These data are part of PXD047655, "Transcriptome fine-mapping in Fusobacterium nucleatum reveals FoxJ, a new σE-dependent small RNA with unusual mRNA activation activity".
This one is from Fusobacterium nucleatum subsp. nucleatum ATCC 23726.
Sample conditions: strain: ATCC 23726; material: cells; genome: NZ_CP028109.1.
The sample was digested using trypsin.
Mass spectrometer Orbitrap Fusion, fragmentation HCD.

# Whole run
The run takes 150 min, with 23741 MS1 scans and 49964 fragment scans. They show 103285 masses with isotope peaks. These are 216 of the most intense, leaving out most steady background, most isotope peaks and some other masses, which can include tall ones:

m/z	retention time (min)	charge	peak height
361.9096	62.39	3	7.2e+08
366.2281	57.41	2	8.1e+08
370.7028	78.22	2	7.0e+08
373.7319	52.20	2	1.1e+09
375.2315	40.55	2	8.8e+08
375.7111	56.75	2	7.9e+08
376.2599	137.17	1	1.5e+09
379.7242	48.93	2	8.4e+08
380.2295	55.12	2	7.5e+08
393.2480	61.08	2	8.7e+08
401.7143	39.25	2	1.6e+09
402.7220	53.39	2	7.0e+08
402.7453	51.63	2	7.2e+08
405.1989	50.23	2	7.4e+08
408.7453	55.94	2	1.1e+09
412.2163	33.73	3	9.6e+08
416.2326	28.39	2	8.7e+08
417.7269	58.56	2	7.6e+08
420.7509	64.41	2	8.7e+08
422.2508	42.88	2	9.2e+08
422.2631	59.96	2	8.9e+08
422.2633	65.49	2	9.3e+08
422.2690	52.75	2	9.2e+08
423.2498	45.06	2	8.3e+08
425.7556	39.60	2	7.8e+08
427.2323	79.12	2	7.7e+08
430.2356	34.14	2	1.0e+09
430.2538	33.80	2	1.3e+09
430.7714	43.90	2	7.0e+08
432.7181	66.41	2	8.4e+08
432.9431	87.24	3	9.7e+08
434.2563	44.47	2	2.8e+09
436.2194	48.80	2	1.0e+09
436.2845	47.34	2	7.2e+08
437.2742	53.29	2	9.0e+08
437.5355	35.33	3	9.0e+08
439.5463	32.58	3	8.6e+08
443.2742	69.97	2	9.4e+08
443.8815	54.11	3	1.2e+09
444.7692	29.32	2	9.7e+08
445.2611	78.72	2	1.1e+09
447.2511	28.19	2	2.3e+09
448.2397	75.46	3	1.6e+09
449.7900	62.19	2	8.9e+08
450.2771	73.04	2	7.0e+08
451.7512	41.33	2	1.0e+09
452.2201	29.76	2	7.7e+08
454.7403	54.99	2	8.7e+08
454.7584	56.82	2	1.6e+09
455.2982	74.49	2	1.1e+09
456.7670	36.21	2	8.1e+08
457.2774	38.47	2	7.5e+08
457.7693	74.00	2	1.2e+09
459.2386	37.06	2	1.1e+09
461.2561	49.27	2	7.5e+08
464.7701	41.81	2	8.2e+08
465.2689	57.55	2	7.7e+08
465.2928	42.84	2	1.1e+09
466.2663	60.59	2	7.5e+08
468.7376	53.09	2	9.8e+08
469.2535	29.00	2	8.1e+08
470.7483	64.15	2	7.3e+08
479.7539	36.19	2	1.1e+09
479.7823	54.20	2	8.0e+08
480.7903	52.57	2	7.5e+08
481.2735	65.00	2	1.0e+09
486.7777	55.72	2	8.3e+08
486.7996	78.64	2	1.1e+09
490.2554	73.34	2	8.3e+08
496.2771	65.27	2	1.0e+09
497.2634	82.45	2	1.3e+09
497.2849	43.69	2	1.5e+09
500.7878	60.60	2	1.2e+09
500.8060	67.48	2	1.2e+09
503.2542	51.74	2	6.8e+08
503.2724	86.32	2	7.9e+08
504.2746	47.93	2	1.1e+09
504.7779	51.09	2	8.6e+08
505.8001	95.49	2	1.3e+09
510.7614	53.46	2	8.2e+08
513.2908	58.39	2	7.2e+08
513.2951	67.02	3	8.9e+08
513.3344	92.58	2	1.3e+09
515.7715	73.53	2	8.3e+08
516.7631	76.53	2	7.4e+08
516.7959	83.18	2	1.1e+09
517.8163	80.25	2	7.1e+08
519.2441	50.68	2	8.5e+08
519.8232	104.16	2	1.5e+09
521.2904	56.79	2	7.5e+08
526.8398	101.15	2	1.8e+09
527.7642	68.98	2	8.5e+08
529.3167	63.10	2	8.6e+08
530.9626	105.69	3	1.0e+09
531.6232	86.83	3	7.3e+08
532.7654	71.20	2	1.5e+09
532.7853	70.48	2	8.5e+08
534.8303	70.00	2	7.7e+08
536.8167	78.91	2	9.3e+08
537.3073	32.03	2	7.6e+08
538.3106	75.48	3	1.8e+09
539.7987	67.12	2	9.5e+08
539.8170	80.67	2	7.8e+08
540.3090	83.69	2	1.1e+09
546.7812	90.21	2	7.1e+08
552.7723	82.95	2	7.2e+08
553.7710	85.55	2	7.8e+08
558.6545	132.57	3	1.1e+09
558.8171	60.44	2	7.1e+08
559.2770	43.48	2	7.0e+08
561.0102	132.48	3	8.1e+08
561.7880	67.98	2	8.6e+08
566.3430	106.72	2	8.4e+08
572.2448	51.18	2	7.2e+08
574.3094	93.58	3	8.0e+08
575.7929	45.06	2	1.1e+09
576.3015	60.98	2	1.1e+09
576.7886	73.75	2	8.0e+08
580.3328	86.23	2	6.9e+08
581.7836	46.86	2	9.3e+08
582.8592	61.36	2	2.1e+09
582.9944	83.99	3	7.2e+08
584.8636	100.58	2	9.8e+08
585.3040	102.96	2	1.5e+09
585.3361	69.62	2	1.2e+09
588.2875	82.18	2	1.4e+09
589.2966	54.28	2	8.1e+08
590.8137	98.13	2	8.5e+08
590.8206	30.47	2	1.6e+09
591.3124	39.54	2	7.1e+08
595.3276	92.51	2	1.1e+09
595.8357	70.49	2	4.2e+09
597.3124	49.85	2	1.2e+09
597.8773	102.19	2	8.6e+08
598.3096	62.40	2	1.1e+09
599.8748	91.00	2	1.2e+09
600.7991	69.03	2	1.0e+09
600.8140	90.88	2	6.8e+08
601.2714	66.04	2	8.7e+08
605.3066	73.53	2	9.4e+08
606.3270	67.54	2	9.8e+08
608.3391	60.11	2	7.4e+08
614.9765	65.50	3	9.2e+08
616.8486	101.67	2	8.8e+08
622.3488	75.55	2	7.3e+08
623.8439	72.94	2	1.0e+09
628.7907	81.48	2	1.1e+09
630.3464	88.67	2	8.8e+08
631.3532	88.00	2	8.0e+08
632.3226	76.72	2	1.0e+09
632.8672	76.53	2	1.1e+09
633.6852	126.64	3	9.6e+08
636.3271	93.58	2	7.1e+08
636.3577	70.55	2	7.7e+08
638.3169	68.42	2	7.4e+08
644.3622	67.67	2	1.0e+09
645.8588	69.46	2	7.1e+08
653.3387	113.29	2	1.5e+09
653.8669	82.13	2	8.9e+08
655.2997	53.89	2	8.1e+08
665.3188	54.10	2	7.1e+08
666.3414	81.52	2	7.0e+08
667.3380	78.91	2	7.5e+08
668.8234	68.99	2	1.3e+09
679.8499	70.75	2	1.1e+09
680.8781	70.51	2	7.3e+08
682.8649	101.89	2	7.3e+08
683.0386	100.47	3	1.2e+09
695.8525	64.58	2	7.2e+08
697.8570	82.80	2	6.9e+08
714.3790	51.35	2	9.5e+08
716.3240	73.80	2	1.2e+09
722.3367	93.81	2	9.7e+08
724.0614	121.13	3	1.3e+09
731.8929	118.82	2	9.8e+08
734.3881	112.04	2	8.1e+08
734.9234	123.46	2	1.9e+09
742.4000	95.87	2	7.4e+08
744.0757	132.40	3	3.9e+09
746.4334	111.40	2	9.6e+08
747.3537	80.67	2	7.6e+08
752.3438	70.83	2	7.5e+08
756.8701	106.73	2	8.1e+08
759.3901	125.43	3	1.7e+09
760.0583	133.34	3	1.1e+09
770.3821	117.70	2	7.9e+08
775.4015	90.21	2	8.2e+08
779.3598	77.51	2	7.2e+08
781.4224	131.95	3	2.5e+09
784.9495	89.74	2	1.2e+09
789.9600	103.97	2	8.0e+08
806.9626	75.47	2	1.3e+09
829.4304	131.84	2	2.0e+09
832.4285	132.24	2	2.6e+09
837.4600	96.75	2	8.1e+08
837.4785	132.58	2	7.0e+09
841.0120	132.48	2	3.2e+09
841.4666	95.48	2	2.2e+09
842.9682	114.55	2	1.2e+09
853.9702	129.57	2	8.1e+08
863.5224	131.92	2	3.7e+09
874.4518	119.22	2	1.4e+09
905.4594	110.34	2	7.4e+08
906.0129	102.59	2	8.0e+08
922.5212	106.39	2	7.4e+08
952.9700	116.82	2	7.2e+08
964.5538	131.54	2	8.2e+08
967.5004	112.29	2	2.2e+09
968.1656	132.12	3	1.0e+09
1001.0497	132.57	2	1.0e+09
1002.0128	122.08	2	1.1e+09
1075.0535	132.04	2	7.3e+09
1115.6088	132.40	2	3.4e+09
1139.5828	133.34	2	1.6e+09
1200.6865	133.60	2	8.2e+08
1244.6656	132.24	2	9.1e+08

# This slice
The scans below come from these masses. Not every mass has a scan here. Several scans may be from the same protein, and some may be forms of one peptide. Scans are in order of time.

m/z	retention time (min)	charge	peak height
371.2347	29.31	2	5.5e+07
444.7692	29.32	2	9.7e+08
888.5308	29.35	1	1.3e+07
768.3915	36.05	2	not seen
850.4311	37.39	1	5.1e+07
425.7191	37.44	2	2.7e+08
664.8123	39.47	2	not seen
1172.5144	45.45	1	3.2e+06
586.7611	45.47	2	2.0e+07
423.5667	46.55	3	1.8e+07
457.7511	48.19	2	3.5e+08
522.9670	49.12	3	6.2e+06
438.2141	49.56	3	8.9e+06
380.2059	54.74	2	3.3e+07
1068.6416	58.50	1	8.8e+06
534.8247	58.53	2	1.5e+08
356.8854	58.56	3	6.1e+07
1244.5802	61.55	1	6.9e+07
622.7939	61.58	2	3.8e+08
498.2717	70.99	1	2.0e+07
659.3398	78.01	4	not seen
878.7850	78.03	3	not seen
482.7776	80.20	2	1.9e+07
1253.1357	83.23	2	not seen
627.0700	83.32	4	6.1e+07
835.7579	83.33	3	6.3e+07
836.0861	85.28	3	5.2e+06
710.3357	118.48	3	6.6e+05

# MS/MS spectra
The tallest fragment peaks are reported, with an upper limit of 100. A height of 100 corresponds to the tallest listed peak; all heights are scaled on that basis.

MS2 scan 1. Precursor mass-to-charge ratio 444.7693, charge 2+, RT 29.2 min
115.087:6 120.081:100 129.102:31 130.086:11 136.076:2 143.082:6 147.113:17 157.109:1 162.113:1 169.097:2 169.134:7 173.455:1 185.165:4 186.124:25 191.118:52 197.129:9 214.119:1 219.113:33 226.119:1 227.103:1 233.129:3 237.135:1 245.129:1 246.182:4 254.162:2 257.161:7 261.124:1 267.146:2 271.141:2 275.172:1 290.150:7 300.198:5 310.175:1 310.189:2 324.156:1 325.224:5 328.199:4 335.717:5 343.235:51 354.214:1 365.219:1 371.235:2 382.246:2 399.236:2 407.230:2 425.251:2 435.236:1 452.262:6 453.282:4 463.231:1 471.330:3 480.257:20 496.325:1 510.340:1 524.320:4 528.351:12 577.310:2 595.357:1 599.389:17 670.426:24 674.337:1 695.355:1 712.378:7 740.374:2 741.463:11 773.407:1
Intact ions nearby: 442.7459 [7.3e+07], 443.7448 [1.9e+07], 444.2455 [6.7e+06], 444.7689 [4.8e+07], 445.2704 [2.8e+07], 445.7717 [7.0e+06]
Peak identities: [(115.087, "int AA-CO"), (120.081, "imm. F"), (129.102, "y1-H2O"), (130.086, "y1-NH3"), (143.082, "int AA"), (147.113, "y1"), (169.134, "int PV-CO"), (186.124, "int GK"), (191.118, "a2"), (197.129, "int PV"), (214.119, "int AAA"), (219.113, "b2"), (246.182, "y2"), (257.161, "int AGK"), (271.141, "int AAAG"), (290.150, "b3"), (300.198, "y6²⁺"), (325.224, "y3-H2O"), (328.199, "int AAGK"), (335.717, "y7²⁺"), (343.235, "y3"), (354.214, "int AGKP"), (371.235, "y8²⁺"), (382.246, "int GKPV"), (471.330, "y4"), (528.351, "y5"), (599.389, "y6"), (670.426, "y7"), (741.463, "y8")]
Peptide call: FAAAGKPVK, probability 99%
Protein: Pyruvate synthase (nifJ, D5RD18)

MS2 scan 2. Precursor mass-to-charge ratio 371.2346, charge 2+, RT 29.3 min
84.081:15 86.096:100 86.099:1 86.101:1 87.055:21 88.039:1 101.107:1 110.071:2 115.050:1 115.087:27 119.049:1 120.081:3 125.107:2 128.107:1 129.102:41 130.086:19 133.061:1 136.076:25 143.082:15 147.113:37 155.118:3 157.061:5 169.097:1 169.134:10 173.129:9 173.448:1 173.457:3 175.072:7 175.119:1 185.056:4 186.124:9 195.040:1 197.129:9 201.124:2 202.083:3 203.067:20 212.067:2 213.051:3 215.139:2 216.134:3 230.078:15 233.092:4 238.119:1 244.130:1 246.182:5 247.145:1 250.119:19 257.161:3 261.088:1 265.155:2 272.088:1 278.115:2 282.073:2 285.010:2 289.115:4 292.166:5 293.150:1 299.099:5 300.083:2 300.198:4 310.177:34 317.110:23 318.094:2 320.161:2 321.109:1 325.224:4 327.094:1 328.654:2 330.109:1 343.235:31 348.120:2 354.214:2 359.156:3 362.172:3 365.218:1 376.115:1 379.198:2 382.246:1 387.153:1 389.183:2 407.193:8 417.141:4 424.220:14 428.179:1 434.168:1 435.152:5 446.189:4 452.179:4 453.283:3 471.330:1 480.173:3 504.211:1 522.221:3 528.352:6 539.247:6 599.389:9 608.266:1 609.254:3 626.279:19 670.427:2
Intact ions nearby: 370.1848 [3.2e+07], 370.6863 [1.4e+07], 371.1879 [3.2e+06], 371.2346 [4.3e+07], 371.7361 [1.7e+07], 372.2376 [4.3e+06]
Against scan 1, this peptide measures about 147.07 Da lighter. The two peak together, so the shorter may have broken off the longer in the ion source. The peaks in common include that scan's y1, y2, y3, y4, y5, y6, y6²⁺ and y7. Shifted by that mass: that scan's b3 to 143.082 (b2 here).
Peak identities: [(84.081, "imm. K-NH3"), (101.107, "imm. K"), (115.087, "a2"), (129.102, "y1-H2O"), (130.086, "y1-NH3"), (143.082, "b2"), (147.113, "y1"), (186.124, "a3"), (246.182, "y2"), (257.161, "int AGK"), (300.198, "y6²⁺"), (325.224, "y3-H2O"), (343.235, "y3"), (354.214, "int AGKP"), (382.246, "int GKPV"), (471.330, "y4"), (528.352, "y5"), (599.389, "y6"), (670.427, "y7")]
Peptide call: AAAGKPVK, probability 99%
Protein: Pyruvate synthase (nifJ, D5RD18)

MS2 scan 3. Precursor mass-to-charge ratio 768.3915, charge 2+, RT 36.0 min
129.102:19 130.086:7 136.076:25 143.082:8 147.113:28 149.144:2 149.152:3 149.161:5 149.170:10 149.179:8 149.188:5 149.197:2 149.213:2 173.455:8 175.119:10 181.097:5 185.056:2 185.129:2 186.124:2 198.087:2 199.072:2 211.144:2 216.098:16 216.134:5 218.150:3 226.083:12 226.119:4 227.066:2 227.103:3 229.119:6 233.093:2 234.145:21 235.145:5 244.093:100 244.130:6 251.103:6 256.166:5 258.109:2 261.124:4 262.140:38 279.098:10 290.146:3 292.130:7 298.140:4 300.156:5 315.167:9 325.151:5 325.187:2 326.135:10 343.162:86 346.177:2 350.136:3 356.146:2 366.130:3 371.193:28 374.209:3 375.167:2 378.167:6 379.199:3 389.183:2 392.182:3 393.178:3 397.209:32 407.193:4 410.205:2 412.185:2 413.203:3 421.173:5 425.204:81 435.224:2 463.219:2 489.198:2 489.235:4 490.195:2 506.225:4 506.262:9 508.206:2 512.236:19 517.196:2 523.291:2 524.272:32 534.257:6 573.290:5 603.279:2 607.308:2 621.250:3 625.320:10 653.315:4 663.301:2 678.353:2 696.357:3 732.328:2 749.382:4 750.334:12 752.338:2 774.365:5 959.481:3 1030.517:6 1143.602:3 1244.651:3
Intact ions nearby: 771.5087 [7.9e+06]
Peak identities: [(129.102, "y1-H2O"), (130.086, "y1-NH3"), (136.076, "imm. Y"), (147.113, "y1"), (218.150, "y2"), (292.130, "b2"), (375.167, "b3-H2O"), (393.178, "b3"), (489.235, "b4-NH3"), (506.262, "b4"), (573.290, "y5"), (774.365, "y7"), (959.481, "y8"), (1030.517, "y9"), (1143.602, "y10"), (1244.651, "y11")]
Peptide call: YQTLAK(+57.02)SNPEEAK, probability 40%
Protein: Pyruvate synthase (nifJ, D5RD18), if the peptide is right

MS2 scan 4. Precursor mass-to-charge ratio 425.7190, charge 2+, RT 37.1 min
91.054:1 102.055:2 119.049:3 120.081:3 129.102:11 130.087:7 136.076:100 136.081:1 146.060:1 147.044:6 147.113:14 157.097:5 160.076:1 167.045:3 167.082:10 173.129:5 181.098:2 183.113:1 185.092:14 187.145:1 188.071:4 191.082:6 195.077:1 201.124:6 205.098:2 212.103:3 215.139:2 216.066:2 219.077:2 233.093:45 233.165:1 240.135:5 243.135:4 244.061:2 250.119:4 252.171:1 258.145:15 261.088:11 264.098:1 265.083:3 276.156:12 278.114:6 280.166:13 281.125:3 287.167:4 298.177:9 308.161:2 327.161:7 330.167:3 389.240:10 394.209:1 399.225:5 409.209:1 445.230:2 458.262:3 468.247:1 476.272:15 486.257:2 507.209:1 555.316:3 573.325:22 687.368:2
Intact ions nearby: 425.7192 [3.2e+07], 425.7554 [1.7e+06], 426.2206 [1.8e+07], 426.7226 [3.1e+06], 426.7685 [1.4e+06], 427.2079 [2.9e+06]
Peak identities: [(102.055, "imm. E"), (129.102, "y1-H2O"), (130.087, "y1-NH3"), (136.076, "imm. Y"), (147.113, "y1"), (157.097, "int PS-CO"), (167.082, "int PS-H2O"), (173.129, "int SL-CO"), (183.113, "int SL-H2O"), (185.092, "int PS"), (201.124, "int SL"), (212.103, "int NP"), (215.139, "int LE-CO"), (243.135, "int LE"), (250.119, "a2"), (258.145, "y2-H2O"), (261.088, "b2-NH3"), (276.156, "y2"), (278.114, "b2"), (280.166, "int PSL-H2O"), (287.167, "y5²⁺"), (298.177, "int PSL"), (330.167, "int SLE"), (389.240, "y3"), (458.262, "y4-H2O"), (476.272, "y4"), (555.316, "y5-H2O"), (573.325, "y5"), (687.368, "y6")]
Peptide call: YNPSLEK, probability 99%
Protein: Pyruvate synthase (nifJ, D5RD18)

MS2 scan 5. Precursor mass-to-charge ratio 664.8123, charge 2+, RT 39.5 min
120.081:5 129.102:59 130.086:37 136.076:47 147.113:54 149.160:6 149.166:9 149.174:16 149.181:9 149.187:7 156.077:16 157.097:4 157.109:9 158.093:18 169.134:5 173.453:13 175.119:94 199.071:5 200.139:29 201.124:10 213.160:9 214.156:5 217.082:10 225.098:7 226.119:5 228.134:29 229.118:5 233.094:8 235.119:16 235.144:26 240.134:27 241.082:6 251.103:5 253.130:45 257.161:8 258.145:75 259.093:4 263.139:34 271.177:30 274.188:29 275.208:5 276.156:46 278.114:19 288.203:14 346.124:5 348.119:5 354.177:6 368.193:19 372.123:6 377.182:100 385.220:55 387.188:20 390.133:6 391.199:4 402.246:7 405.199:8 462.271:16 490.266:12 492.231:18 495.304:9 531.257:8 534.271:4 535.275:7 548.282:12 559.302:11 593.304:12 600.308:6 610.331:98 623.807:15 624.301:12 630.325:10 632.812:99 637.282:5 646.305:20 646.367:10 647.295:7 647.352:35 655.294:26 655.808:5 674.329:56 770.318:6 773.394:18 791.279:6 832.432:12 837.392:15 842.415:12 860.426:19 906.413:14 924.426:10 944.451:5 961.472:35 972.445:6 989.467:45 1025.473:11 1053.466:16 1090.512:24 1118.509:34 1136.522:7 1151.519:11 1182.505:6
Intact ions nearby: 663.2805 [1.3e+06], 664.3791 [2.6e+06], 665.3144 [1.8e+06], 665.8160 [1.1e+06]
Peak identities: [(129.102, "y1-H2O"), (130.086, "y1-NH3"), (136.076, "imm. Y"), (147.113, "y1"), (258.145, "y2-H2O"), (276.156, "y2"), (346.124, "int SEE"), (387.188, "y3-H2O"), (405.199, "y3"), (492.231, "y4"), (495.304, "b5-CH4SO"), (559.302, "b5"), (610.331, "b6-CH4SO"), (632.812, "parent-CH4SO²⁺"), (637.282, "y5-H2O"), (655.294, "y5"), (655.808, "parent-H2O²⁺"), (674.329, "b6"), (770.318, "y6"), (773.394, "b7-CH4SO"), (837.392, "b7"), (860.426, "b8-CH4SO"), (906.413, "b8-H2O"), (924.426, "b8"), (989.467, "b9-CH4SO"), (1025.473, "y9"), (1053.466, "b9"), (1118.509, "b10-CH4SO"), (1182.505, "b10")]
Peptide call: RM(+15.99)AALDYSEEK, probability 99%
Protein: Pyruvate synthase (nifJ, D5RD18)

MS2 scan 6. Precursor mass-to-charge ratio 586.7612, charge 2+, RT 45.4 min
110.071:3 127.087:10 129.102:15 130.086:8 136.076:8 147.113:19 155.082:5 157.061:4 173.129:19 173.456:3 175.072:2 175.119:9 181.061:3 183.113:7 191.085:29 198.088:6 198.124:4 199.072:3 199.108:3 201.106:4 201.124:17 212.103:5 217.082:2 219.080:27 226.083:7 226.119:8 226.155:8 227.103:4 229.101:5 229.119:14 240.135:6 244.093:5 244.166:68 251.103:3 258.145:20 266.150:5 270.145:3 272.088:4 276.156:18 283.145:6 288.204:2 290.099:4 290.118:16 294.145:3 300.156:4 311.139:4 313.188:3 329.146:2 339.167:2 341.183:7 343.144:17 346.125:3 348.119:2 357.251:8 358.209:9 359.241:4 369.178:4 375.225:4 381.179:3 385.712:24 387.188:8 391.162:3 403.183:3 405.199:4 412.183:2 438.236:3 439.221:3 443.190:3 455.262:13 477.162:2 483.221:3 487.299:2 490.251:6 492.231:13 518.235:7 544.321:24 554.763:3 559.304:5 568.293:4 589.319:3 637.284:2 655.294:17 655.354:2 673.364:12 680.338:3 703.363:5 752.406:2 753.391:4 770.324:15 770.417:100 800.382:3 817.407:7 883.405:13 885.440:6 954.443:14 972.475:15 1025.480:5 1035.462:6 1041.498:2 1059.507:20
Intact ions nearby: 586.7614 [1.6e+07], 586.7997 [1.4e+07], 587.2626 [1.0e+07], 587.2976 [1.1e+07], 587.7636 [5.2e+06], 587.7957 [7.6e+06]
Against scan 5, this peptide measures about 156.10 Da lighter. Shared peaks include scan 5's y1, y2, y3, y4, y5, y6 and y9.
Peak identities: [(129.102, "y1-H2O"), (130.086, "y1-NH3"), (136.076, "imm. Y"), (147.113, "y1"), (155.082, "b2-CH4SO"), (191.085, "a2"), (219.080, "b2"), (226.119, "b3-CH4SO"), (258.145, "y2-H2O"), (276.156, "y2"), (290.118, "b3"), (300.156, "int ALD"), (346.125, "int SEE"), (387.188, "y3-H2O"), (405.199, "y3"), (492.231, "y4"), (554.763, "parent-CH4SO²⁺"), (637.284, "y5-H2O"), (655.294, "y5"), (770.324, "y6"), (883.405, "y7"), (954.443, "y8"), (1025.480, "y9")]
Peptide call: M(+15.99)AALDYSEEK, probability 99%
Protein: Pyruvate synthase (nifJ, D5RD18)
Apparently also in the isolation window: ISSDPEGQALR/2 at m/z 586.80, with y1 175.119, b2 201.124, y2 288.204, y3 359.241, b4 403.183, y4 487.299, y5 544.321, y6 673.364, y7 770.417, y8 885.440, y9 972.475, y10 1059.507

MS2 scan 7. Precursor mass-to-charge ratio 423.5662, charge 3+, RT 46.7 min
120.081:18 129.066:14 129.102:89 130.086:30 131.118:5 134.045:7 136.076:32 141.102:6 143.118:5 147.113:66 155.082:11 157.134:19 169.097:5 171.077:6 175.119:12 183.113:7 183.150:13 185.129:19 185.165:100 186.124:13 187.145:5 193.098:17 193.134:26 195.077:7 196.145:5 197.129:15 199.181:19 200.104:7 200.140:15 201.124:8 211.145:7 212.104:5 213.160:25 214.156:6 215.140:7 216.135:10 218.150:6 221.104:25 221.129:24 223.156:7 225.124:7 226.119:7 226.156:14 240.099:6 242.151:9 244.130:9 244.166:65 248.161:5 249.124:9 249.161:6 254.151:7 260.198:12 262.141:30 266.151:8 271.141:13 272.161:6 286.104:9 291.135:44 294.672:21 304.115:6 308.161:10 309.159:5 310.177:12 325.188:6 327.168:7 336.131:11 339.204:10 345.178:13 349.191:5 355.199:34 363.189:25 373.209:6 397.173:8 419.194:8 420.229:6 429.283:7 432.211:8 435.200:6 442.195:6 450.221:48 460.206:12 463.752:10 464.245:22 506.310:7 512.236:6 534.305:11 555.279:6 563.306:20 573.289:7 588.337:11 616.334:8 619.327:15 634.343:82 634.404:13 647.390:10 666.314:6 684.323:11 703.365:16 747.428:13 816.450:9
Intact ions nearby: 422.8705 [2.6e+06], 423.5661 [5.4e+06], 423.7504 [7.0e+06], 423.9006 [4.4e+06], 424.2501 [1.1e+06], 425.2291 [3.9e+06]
Peak identities: [(129.102, "y1-H2O"), (130.086, "y1-NH3"), (147.113, "y1"), (195.077, "b2-NH3"), (212.104, "b2"), (226.156, "y2-H2O"), (242.151, "y4-H2O²⁺"), (244.166, "y2"), (294.672, "y5²⁺"), (308.161, "b3-NH3"), (325.188, "b3"), (327.168, "int SKE-H2O"), (339.204, "int PLQ"), (345.178, "int SKE"), (355.199, "y3-H2O"), (373.209, "y3"), (460.206, "int DSKE"), (463.752, "y8-H2O²⁺"), (464.245, "y8-NH3²⁺"), (588.337, "y5"), (703.365, "y6"), (816.450, "y7")]
Peptide call: NPLQLDSKEPK, probability 50% or NPLQIDSKEPK, probability 50%
Protein: Pyruvate synthase (nifJ, D5RD18)

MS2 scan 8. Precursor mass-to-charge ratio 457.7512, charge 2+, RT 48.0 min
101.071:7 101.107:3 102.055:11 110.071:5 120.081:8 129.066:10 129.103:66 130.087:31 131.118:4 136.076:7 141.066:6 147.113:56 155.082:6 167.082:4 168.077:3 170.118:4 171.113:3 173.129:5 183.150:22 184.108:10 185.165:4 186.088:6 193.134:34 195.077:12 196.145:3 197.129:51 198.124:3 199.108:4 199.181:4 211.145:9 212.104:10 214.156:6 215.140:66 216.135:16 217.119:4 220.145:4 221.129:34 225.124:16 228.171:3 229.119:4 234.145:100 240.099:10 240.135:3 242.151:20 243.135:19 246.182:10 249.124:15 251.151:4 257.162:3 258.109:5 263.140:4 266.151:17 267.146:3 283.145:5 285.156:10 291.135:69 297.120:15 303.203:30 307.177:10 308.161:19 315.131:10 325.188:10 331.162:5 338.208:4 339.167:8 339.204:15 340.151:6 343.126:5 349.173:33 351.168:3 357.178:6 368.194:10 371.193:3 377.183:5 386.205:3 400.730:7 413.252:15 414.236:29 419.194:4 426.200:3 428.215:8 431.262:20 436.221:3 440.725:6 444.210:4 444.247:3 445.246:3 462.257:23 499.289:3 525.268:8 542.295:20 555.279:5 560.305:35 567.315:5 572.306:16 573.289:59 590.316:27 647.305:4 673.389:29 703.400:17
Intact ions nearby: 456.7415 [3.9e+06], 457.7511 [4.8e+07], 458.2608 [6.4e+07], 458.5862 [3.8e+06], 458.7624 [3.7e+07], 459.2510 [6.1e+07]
Peak identities: [(101.071, "imm. Q"), (101.107, "imm. K"), (129.103, "y1-H2O"), (130.087, "y1-NH3"), (147.113, "y1"), (184.108, "a2"), (195.077, "b2-NH3"), (212.104, "b2"), (216.135, "y2-H2O"), (217.119, "y2-NH3"), (234.145, "y2"), (307.177, "b3-H2O"), (308.161, "b3-NH3"), (325.188, "b3"), (331.162, "y3-H2O"), (339.204, "int PLQ"), (349.173, "y3"), (357.178, "int QLD"), (400.730, "y7²⁺"), (436.221, "b4-NH3"), (444.210, "int QLDS"), (444.247, "y4-H2O"), (462.257, "y4"), (567.315, "int PLQLD"), (572.306, "y5-H2O"), (573.289, "y5-NH3"), (590.316, "y5"), (703.400, "y6")]
Peptide call: NPLQLDSK, probability 50% or NPLQIDSK, probability 50%
Protein: Pyruvate synthase (nifJ, D5RD18)
Apparently also in the isolation window: ELLEQGVK/2 at m/z 458.26, with b2 243.135, y2 246.182, y3 303.203, y4 431.262, y5 560.305, y6 673.389

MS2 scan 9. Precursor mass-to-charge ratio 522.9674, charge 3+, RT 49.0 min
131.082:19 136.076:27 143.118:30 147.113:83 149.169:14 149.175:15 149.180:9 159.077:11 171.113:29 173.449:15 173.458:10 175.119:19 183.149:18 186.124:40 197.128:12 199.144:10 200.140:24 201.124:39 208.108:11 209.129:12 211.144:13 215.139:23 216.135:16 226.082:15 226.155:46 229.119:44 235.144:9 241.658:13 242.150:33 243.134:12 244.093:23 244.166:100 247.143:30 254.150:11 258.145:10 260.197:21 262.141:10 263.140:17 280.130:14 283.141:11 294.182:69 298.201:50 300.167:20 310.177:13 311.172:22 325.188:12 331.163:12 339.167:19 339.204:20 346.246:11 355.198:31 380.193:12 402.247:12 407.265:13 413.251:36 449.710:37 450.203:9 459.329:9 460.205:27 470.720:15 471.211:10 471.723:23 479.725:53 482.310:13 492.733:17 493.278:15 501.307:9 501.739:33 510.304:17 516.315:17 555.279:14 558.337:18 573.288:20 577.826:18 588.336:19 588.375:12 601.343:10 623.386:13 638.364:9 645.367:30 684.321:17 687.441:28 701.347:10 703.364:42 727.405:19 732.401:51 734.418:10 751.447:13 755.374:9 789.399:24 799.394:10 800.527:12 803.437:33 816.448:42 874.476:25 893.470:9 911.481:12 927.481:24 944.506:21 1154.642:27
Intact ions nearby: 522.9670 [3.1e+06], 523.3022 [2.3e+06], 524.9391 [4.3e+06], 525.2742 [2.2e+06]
Peak identities: [(143.118, "a2"), (147.113, "y1"), (171.113, "b2"), (226.155, "y2-H2O"), (242.150, "y4-H2O²⁺"), (244.166, "y2"), (247.143, "b5-NH3²⁺"), (300.167, "int GKN"), (325.188, "int NPL"), (331.163, "int DSK"), (339.204, "int PLQ"), (355.198, "y3-H2O"), (413.251, "b4"), (460.205, "int DSKE"), (482.310, "a5"), (493.278, "b5-NH3"), (501.307, "y4"), (510.304, "b5"), (577.826, "y10²⁺"), (588.336, "y5"), (623.386, "b6"), (703.364, "y6"), (727.405, "y13²⁺"), (734.418, "b7-NH3"), (751.447, "b7"), (816.448, "y7"), (927.481, "y8-NH3"), (944.506, "y8"), (1154.642, "y10")]
Peptide call: IGKNPLQIDSKEPK, probability 99%
Protein: Pyruvate synthase (nifJ, D5RD18)

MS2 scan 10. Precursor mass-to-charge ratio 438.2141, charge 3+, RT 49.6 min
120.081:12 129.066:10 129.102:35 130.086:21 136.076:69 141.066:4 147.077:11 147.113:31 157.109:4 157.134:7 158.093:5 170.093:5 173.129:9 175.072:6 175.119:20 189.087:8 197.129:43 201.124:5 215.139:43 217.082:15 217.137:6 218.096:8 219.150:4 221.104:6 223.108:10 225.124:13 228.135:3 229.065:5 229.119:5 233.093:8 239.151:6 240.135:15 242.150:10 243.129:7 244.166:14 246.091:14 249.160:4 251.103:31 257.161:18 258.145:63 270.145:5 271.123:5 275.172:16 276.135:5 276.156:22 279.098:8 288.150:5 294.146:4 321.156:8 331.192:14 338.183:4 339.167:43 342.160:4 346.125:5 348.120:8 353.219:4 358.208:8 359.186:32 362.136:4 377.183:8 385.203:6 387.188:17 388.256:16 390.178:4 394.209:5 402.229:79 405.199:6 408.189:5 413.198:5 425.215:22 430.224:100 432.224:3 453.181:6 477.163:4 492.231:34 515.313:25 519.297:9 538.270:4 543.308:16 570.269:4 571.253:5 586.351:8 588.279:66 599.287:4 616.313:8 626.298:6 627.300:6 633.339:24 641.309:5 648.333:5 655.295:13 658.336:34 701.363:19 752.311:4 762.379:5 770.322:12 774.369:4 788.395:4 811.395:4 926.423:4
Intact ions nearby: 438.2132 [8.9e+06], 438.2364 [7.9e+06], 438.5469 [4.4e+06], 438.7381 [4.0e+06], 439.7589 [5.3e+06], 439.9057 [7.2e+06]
Relative to scan 5, this peptide measures about 15.99 Da lighter. The peaks in common include that scan's y1, y2, y3, y4, y5 and y6. Moved by the same mass: scan 5's b5 to 543.308, b6 to 658.336.
Peak identities: [(129.102, "y1-H2O"), (130.086, "y1-NH3"), (136.076, "imm. Y"), (147.113, "y1"), (258.145, "y2-H2O"), (271.123, "b2-NH3"), (276.156, "y2"), (288.150, "b2"), (321.156, "b6-NH3²⁺"), (331.192, "a3"), (342.160, "b3-NH3"), (346.125, "int SEE"), (359.186, "b3"), (387.188, "y3-H2O"), (402.229, "a4"), (405.199, "y3"), (413.198, "b4-NH3"), (430.224, "b4"), (492.231, "y4"), (515.313, "a5"), (543.308, "b5"), (641.309, "b6-NH3"), (655.295, "y5"), (658.336, "b6"), (752.311, "y6-H2O"), (770.322, "y6")]
Peptide call: RMAALDYSEEK, probability 99%
Protein: Pyruvate synthase (nifJ, D5RD18)

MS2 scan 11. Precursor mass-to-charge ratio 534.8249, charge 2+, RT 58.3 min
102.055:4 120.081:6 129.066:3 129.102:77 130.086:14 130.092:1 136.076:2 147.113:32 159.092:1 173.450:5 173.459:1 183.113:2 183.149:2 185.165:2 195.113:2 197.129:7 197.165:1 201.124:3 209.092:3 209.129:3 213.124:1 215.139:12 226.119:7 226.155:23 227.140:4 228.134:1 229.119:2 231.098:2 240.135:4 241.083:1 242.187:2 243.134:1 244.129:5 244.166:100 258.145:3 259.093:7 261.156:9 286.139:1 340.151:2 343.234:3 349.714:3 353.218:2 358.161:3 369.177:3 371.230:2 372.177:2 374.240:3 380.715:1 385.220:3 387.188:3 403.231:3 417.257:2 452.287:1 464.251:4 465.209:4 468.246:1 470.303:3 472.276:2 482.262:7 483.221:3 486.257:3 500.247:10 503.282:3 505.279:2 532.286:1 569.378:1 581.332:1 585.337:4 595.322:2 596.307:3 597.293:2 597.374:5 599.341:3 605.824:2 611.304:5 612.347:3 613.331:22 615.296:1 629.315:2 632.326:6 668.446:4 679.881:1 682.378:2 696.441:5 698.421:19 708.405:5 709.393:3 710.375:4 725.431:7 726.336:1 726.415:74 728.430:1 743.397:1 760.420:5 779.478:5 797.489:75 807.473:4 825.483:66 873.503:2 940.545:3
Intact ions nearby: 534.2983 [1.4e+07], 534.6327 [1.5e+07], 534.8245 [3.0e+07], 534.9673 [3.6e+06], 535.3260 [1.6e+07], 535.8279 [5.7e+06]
Peak identities: [(102.055, "a1"), (129.102, "y1-H2O"), (130.086, "y1-NH3"), (147.113, "y1"), (197.129, "int VP"), (201.124, "a2"), (226.155, "y2-H2O"), (227.140, "y2-NH3"), (229.119, "b2"), (244.166, "y2"), (343.234, "y3"), (385.220, "b3"), (470.303, "y8²⁺"), (483.221, "b4-NH3"), (500.247, "b4"), (585.337, "a5"), (595.322, "b5-H2O"), (596.307, "b5-NH3"), (613.331, "b5"), (698.421, "a6"), (708.405, "b6-H2O"), (709.393, "b6-NH3"), (726.415, "b6"), (797.489, "a7"), (807.473, "b7-H2O"), (825.483, "b7")]
Peptide call: EVRDILVPK, probability 99%
Protein: Pyruvate synthase (nifJ, D5RD18)

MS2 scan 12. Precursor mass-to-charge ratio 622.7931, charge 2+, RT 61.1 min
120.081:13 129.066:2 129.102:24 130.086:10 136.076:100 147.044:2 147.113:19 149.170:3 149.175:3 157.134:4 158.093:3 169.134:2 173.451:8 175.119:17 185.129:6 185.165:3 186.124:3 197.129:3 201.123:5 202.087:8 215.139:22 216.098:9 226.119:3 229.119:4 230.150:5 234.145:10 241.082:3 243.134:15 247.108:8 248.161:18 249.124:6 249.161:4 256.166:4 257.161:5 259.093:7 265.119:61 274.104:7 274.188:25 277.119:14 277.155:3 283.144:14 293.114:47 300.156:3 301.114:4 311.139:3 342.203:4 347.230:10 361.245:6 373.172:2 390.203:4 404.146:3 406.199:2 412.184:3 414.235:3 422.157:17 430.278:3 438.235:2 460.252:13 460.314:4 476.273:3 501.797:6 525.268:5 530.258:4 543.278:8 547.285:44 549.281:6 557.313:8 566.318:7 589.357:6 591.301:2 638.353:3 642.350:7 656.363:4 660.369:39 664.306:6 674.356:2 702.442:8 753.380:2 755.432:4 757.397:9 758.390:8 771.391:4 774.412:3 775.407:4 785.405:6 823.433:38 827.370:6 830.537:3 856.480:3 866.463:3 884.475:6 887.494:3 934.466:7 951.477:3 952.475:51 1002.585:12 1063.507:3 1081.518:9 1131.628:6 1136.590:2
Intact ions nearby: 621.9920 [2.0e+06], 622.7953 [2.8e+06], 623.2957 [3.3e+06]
Peak identities: [(136.076, "imm. Y"), (158.093, "y1-NH3"), (175.119, "y1"), (201.123, "int LS"), (229.119, "int EV"), (241.082, "int EE-H2O"), (249.161, "int YL-CO"), (257.161, "y2-NH3"), (259.093, "int EE"), (265.119, "a2"), (274.104, "int SGE"), (274.188, "y2"), (277.155, "int YL"), (293.114, "b2"), (373.172, "int SGEV"), (404.146, "b3-H2O"), (406.199, "int EYL"), (422.157, "b3"), (460.252, "y4"), (530.258, "y5-NH3"), (547.285, "y5"), (660.369, "y6"), (823.433, "y7"), (934.466, "y8-H2O"), (952.475, "y8"), (1063.507, "y9-H2O"), (1081.518, "y9")]
Peptide call: YEEYLSGEVR, probability 99%
Protein: Pyruvate synthase (nifJ, D5RD18)
Apparently also in the isolation window: IEGDKLEVLTK/2 at m/z 622.86, with y1 147.113, b2 243.134, y2 248.161, b3 300.156, y3 361.245, y4 460.314, b5 543.278, y5 589.357, b6 656.363, y6 702.442, b7 785.405, y7 830.537, b8 884.475, y9 1002.585, y10 1131.628

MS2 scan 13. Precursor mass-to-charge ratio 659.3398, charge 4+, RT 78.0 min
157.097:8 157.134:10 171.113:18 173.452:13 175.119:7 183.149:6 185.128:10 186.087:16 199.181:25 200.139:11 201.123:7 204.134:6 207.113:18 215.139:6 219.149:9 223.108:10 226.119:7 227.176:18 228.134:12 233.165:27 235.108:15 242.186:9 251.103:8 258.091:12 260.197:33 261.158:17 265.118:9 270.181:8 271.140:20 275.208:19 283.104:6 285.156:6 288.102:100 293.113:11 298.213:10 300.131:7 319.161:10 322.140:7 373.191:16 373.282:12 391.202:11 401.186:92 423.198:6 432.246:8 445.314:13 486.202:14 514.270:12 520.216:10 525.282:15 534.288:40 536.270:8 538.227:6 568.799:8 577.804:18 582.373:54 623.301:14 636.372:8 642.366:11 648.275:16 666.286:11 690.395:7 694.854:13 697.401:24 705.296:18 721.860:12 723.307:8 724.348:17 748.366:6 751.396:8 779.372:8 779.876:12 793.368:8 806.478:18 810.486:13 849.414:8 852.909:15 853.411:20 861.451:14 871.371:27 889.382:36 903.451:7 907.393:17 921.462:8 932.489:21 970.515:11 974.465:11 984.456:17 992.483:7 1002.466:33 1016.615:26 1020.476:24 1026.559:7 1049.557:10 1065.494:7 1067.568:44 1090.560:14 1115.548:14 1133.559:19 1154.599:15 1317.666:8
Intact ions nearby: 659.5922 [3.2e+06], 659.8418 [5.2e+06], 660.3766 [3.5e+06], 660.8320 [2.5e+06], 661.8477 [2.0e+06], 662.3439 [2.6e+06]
Peak identities: [(275.208, "y2"), (298.213, "int IIA"), (322.140, "int AYS"), (423.198, "int IN(+0.98)HG"), (445.314, "y4"), (486.202, "int PC(+57.02)IN(+0.98)"), (520.216, "b5-H2O"), (534.288, "y9²⁺"), (538.227, "b5"), (568.799, "y10-H2O²⁺"), (577.804, "y10²⁺"), (582.373, "y5"), (648.275, "b6-H2O"), (666.286, "b6"), (694.854, "y12²⁺"), (697.401, "y6"), (705.296, "b7-H2O"), (723.307, "b7"), (751.396, "y13²⁺"), (810.486, "y7"), (889.382, "b9-H2O"), (907.393, "b9"), (970.515, "y8"), (992.483, "a10"), (1002.466, "b10-H2O"), (1020.476, "b10"), (1067.568, "y9"), (1115.548, "b11-H2O"), (1133.559, "b11"), (1154.599, "y10"), (1317.666, "parent²⁺")]
Peptide call: EAEAHQGPSIIIAYSPC(+57.02)IN(+0.98)HGIKK, probability 99%
Protein: Pyruvate synthase (nifJ, D5RD18)

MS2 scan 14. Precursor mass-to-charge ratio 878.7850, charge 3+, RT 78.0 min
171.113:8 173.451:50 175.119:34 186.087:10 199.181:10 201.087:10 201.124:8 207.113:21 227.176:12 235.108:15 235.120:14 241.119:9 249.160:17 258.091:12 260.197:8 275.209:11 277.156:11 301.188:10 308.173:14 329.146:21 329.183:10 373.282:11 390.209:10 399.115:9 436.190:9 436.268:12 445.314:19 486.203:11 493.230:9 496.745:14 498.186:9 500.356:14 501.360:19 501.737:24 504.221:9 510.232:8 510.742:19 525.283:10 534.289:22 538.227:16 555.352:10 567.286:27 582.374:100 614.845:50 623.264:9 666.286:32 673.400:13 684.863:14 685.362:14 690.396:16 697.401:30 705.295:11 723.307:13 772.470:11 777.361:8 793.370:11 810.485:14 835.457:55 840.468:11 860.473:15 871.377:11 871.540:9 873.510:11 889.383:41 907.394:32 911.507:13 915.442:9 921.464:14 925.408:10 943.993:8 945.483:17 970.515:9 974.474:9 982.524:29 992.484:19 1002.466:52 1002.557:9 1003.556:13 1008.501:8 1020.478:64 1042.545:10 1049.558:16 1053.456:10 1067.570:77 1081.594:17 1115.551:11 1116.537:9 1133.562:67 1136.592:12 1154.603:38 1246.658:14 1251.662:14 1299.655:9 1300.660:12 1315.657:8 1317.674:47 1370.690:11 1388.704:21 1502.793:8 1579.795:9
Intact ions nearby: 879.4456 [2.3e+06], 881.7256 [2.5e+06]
Same neutral mass as scan 13, in a different charge state and at about the same time. The peaks in common include scan 13's y4, y5, y6, y7, y8, y9, y9²⁺ and y10.
Peak identities: [(171.113, "int GI"), (186.087, "int QG"), (199.181, "int II-CO"), (201.087, "b2"), (201.124, "int SI"), (207.113, "int AY-CO"), (227.176, "int II"), (235.108, "int AY"), (258.091, "int PC(+57.02)"), (275.209, "y2"), (308.173, "int HGI"), (436.268, "int HGIK"), (445.314, "y4"), (486.203, "int PC(+57.02)IN(+0.98)"), (501.737, "b10-H2O²⁺"), (510.232, "a5"), (510.742, "b10²⁺"), (534.289, "y9²⁺"), (538.227, "b5"), (567.286, "b11²⁺"), (582.374, "y5"), (623.264, "int PC(+57.02)IN(+0.98)H"), (666.286, "b6"), (697.401, "y6"), (705.295, "b7-H2O"), (723.307, "b7"), (810.485, "y7"), (889.383, "b9-H2O"), (907.394, "b9"), (970.515, "y8"), (992.484, "a10"), (1002.466, "b10-H2O"), (1020.478, "b10"), (1067.570, "y9"), (1115.551, "b11-H2O"), (1116.537, "b11-NH3"), (1133.562, "b11"), (1136.592, "y10-H2O"), (1154.603, "y10"), (1300.660, "b13-NH3"), (1317.674, "b13"), (1370.690, "y12-H2O"), (1388.704, "y12")]
Peptide call: EAEAHQGPSIIIAYSPC(+57.02)IN(+0.98)HGIKK, probability 99%
Protein: Pyruvate synthase (nifJ, D5RD18)

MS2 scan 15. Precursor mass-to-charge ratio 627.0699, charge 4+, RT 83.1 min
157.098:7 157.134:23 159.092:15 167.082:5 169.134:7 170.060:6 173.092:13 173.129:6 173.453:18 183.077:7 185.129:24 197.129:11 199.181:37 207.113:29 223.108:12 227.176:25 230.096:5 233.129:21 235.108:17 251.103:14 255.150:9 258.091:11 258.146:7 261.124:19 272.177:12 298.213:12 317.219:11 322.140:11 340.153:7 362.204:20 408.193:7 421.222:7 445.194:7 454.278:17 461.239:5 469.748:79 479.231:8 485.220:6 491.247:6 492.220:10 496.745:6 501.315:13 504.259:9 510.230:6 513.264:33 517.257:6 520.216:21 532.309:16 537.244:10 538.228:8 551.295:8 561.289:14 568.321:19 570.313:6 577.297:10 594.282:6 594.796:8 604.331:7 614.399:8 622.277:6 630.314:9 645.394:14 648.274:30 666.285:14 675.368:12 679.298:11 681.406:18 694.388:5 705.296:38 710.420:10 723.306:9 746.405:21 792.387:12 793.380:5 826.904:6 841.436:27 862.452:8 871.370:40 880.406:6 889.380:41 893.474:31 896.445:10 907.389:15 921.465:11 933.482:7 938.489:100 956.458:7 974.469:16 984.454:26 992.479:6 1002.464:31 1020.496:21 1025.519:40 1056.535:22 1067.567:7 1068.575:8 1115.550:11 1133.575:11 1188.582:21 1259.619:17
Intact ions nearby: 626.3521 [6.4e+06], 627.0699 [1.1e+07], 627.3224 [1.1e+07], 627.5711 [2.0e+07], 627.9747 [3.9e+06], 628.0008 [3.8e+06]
Against scan 13, this peptide measures about 129.08 Da lighter. The peaks in common include that scan's b5, b6, b7 and b9. Moved by the same mass, divided by the ion's charge: that scan's y6 to 568.321 (y5 here), y7 to 681.406 (y6 here), y8 to 841.436 (y7 here), y9 to 938.489 (y8 here), y9²⁺ to 469.748 (y8²⁺ here).
Peak identities: [(157.134, "int IA-CO"), (173.092, "a2"), (183.077, "b2-H2O"), (185.129, "int IA"), (199.181, "int II-CO"), (207.113, "int AY-CO"), (223.108, "int YS-CO"), (227.176, "int II"), (230.096, "int PC(+57.02)-CO"), (235.108, "int AY"), (251.103, "int YS"), (258.091, "int PC(+57.02)"), (298.213, "int IIA"), (317.219, "y3"), (322.140, "int AYS"), (421.222, "y7²⁺"), (445.194, "b9-H2O²⁺"), (454.278, "y4"), (461.239, "y8-NH3²⁺"), (469.748, "y8²⁺"), (485.220, "int PC(+57.02)IN"), (504.259, "y9-H2O²⁺"), (510.230, "a5"), (513.264, "y9²⁺"), (520.216, "b5-H2O"), (538.228, "b5"), (551.295, "y5-NH3"), (568.321, "y5"), (594.796, "y10²⁺"), (622.277, "int PC(+57.02)INH"), (630.314, "y11²⁺"), (648.274, "b6-H2O"), (666.285, "b6"), (679.298, "int PC(+57.02)INHG"), (681.406, "y6"), (705.296, "b7-H2O"), (723.306, "b7"), (841.436, "y7"), (889.380, "b9-H2O"), (907.389, "b9"), (921.465, "y8-NH3"), (938.489, "y8"), (1002.464, "b10-H2O"), (1025.519, "y9"), (1115.550, "b11-H2O"), (1188.582, "y10"), (1259.619, "y11")]
Peptide call: EAEAHQGPSIIIAYSPC(+57.02)INHGIK, probability 99%
Protein: Pyruvate synthase (nifJ, D5RD18)

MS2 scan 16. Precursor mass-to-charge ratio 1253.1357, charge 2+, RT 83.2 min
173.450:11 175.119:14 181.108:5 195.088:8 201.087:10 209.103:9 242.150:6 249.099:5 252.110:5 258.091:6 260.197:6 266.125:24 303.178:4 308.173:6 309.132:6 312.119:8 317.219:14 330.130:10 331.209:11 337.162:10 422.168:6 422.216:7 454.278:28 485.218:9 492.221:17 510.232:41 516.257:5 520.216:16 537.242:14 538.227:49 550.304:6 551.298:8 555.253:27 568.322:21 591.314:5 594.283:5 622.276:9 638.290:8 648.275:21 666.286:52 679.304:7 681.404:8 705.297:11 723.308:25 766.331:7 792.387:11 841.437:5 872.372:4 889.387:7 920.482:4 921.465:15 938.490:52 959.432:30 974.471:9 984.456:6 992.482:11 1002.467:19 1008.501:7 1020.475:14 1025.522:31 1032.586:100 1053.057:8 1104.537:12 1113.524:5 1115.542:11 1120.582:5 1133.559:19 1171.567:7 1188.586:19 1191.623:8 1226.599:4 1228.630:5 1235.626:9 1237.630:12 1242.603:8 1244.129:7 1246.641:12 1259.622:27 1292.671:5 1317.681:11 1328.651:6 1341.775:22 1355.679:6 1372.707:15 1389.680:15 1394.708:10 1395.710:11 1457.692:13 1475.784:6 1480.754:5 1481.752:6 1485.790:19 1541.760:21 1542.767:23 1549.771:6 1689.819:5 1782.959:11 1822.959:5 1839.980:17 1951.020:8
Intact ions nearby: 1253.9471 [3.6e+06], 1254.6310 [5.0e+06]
Same neutral mass as scan 15, in a different charge state and at about the same time. The peaks in common include that scan's y4, y5, y6, y7, y8, y9, y10 and y11.
Peak identities: [(181.108, "int AH-CO"), (195.088, "int HG"), (201.087, "b2"), (209.103, "int AH"), (252.110, "int NH"), (258.091, "int PC(+57.02)"), (260.197, "y2"), (266.125, "int HQ"), (308.173, "int HGI"), (309.132, "int NHG"), (312.119, "b3-H2O"), (317.219, "y3"), (330.130, "b3"), (337.162, "int AHQ"), (422.216, "int INHG"), (454.278, "y4"), (485.218, "int PC(+57.02)IN"), (510.232, "a5"), (520.216, "b5-H2O"), (538.227, "b5"), (551.298, "y5-NH3"), (568.322, "y5"), (622.276, "int PC(+57.02)INH"), (638.290, "a6"), (648.275, "b6-H2O"), (666.286, "b6"), (679.304, "int PC(+57.02)INHG"), (681.404, "y6"), (705.297, "b7-H2O"), (723.308, "b7"), (841.437, "y7"), (889.387, "b9-H2O"), (921.465, "y8-NH3"), (938.490, "y8"), (992.482, "a10"), (1002.467, "b10-H2O"), (1008.501, "y9-NH3"), (1020.475, "b10"), (1025.522, "y9"), (1053.057, "y19²⁺"), (1115.542, "b11-H2O"), (1133.559, "b11"), (1171.567, "y10-NH3"), (1188.586, "y10"), (1228.630, "b12-H2O"), (1242.603, "y11-NH3"), (1244.129, "parent-H2O²⁺"), (1246.641, "b12"), (1259.622, "y11"), (1317.681, "b13"), (1355.679, "y12-NH3"), (1372.707, "y12"), (1480.754, "b14"), (1481.752, "b14 iso1"), (1485.790, "y13"), (1549.771, "b15-H2O"), (1782.959, "y16"), (1822.959, "y17-NH3"), (1839.980, "y17"), (1951.020, "y18-NH3")]
Peptide call: EAEAHQGPSIIIAYSPC(+57.02)INHGIK, probability 99%
Protein: Pyruvate synthase (nifJ, D5RD18)

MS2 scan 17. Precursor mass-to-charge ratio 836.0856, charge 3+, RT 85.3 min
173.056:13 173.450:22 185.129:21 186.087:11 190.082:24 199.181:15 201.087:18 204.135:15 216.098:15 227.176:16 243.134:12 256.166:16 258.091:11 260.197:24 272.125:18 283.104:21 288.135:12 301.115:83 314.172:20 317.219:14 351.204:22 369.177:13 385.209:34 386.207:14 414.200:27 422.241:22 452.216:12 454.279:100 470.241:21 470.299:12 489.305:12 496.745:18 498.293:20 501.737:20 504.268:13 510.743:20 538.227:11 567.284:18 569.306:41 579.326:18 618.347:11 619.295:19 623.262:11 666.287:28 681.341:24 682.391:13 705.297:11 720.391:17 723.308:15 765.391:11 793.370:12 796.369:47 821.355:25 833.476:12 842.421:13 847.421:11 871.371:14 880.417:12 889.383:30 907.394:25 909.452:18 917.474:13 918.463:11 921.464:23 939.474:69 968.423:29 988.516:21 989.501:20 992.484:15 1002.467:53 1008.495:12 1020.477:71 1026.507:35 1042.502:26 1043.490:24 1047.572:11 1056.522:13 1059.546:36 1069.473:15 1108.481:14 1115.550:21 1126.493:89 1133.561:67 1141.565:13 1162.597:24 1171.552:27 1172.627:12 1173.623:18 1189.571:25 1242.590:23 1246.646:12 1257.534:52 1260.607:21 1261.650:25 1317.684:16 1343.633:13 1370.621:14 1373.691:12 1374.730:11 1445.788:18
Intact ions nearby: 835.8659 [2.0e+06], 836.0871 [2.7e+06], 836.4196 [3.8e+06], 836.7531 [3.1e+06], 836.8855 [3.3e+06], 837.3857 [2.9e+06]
Relative to scan 16, the neutral mass is about 0.98 Da heavier. Shared peaks include scan 16's b7, b10, b11, b12, b13, y2, y3 and y4. Shifted by that mass: that scan's y5 to 569.306, y6 to 682.391, y7 to 842.421, y8 to 939.474, y9 to 1026.507.
Peak identities: [(201.087, "b2"), (260.197, "y2"), (272.125, "int AEA"), (317.219, "y3"), (454.279, "y4"), (470.241, "y8²⁺"), (501.737, "b10-H2O²⁺"), (510.743, "b10²⁺"), (538.227, "b5"), (567.284, "b11²⁺"), (569.306, "y5"), (623.262, "int PC(+57.02)IN(+0.98)H"), (666.287, "b6"), (682.391, "y6"), (705.297, "b7-H2O"), (723.308, "b7"), (842.421, "y7"), (889.383, "b9-H2O"), (907.394, "b9"), (939.474, "y8"), (992.484, "a10"), (1002.467, "b10-H2O"), (1008.495, "y9-H2O"), (1020.477, "b10"), (1026.507, "y9"), (1115.550, "b11-H2O"), (1133.561, "b11"), (1171.552, "y10-H2O"), (1189.571, "y10"), (1242.590, "y11-H2O"), (1246.646, "b12"), (1260.607, "y11"), (1317.684, "b13"), (1373.691, "y12")]
Peptide call: EAEAHQGPSIIIAYSPC(+57.02)IN(+0.98)HGIK, probability 99%
Protein: Pyruvate synthase (nifJ, D5RD18)

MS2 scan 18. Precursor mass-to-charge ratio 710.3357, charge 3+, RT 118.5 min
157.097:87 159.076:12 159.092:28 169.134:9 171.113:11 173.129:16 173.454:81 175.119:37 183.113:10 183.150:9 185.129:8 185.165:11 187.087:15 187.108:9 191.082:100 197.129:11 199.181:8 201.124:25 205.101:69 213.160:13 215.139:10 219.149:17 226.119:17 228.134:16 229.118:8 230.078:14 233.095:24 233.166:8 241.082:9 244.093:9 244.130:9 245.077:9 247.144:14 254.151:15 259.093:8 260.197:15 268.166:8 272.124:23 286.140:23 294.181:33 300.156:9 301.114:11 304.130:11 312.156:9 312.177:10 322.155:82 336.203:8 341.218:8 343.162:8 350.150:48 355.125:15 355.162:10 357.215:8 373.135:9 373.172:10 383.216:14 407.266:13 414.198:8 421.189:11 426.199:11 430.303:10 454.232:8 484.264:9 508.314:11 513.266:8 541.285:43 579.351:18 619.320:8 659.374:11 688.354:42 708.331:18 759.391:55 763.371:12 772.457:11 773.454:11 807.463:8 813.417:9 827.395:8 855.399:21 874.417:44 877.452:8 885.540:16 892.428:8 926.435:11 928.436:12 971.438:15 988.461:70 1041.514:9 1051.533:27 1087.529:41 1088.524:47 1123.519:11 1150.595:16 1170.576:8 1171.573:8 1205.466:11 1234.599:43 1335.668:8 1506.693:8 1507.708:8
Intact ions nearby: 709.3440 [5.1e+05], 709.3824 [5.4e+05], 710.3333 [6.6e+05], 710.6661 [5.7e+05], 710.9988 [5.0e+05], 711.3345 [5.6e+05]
Peak identities: [(205.101, "a2"), (233.095, "b2"), (294.181, "y2"), (407.266, "y3"), (508.314, "y4"), (579.351, "y5"), (688.354, "y12-H2O²⁺"), (807.463, "y7"), (1051.533, "y9"), (1150.595, "y10")]
Peptide call: TMEENMDKVDEDIATLFK, probability 90%
Protein: Pyruvate synthase (nifJ, D5RD18)

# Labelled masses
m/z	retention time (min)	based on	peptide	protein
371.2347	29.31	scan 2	AAAGKPVK	nifJ
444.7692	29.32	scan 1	FAAAGKPVK	nifJ
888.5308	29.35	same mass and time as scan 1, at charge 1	FAAAGKPVK	nifJ
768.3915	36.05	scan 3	YQTLAK(+57.02)SNPEEAK (only a guess)	nifJ, if the peptide is right
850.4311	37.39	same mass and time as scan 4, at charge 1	YNPSLEK	nifJ
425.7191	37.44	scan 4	YNPSLEK	nifJ
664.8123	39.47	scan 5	RM(+15.99)AALDYSEEK	nifJ
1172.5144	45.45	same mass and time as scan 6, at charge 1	M(+15.99)AALDYSEEK	nifJ
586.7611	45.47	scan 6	M(+15.99)AALDYSEEK	nifJ
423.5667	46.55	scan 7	NPLQLDSKEPK (I or L uncertain)	nifJ
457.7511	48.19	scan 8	NPLQLDSK (I or L uncertain)	nifJ
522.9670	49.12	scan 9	IGKNPLQIDSKEPK	nifJ
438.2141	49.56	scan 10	RMAALDYSEEK	nifJ
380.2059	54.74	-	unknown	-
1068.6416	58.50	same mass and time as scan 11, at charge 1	EVRDILVPK	nifJ
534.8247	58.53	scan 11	EVRDILVPK	nifJ
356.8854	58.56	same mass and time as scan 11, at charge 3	EVRDILVPK	nifJ
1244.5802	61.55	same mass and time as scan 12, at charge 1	YEEYLSGEVR	nifJ
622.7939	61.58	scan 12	YEEYLSGEVR	nifJ
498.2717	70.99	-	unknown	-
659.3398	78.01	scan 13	EAEAHQGPSIIIAYSPC(+57.02)IN(+0.98)HGIKK	nifJ
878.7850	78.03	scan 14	EAEAHQGPSIIIAYSPC(+57.02)IN(+0.98)HGIKK	nifJ
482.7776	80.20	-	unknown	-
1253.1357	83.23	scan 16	EAEAHQGPSIIIAYSPC(+57.02)INHGIK	nifJ
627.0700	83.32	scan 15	EAEAHQGPSIIIAYSPC(+57.02)INHGIK	nifJ
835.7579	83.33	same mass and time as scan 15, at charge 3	EAEAHQGPSIIIAYSPC(+57.02)INHGIK	nifJ
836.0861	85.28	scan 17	EAEAHQGPSIIIAYSPC(+57.02)IN(+0.98)HGIK	nifJ
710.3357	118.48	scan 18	TMEENMDKVDEDIATLFK	nifJ

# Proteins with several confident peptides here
- Scans 1, 2, 4, 5, 6, 7, 8, 9, 10, 11, 12, 13, 14, 15, 16, 17 and 18: 13 peptides of Pyruvate synthase (nifJ, D5RD18). These scans cover residues 903-920, 934-942, 1022-1030, 1064-1087, 1110-1130, 1134-1143 and 1175-1185 of its 1188 residues. Scan 3 may belong here too.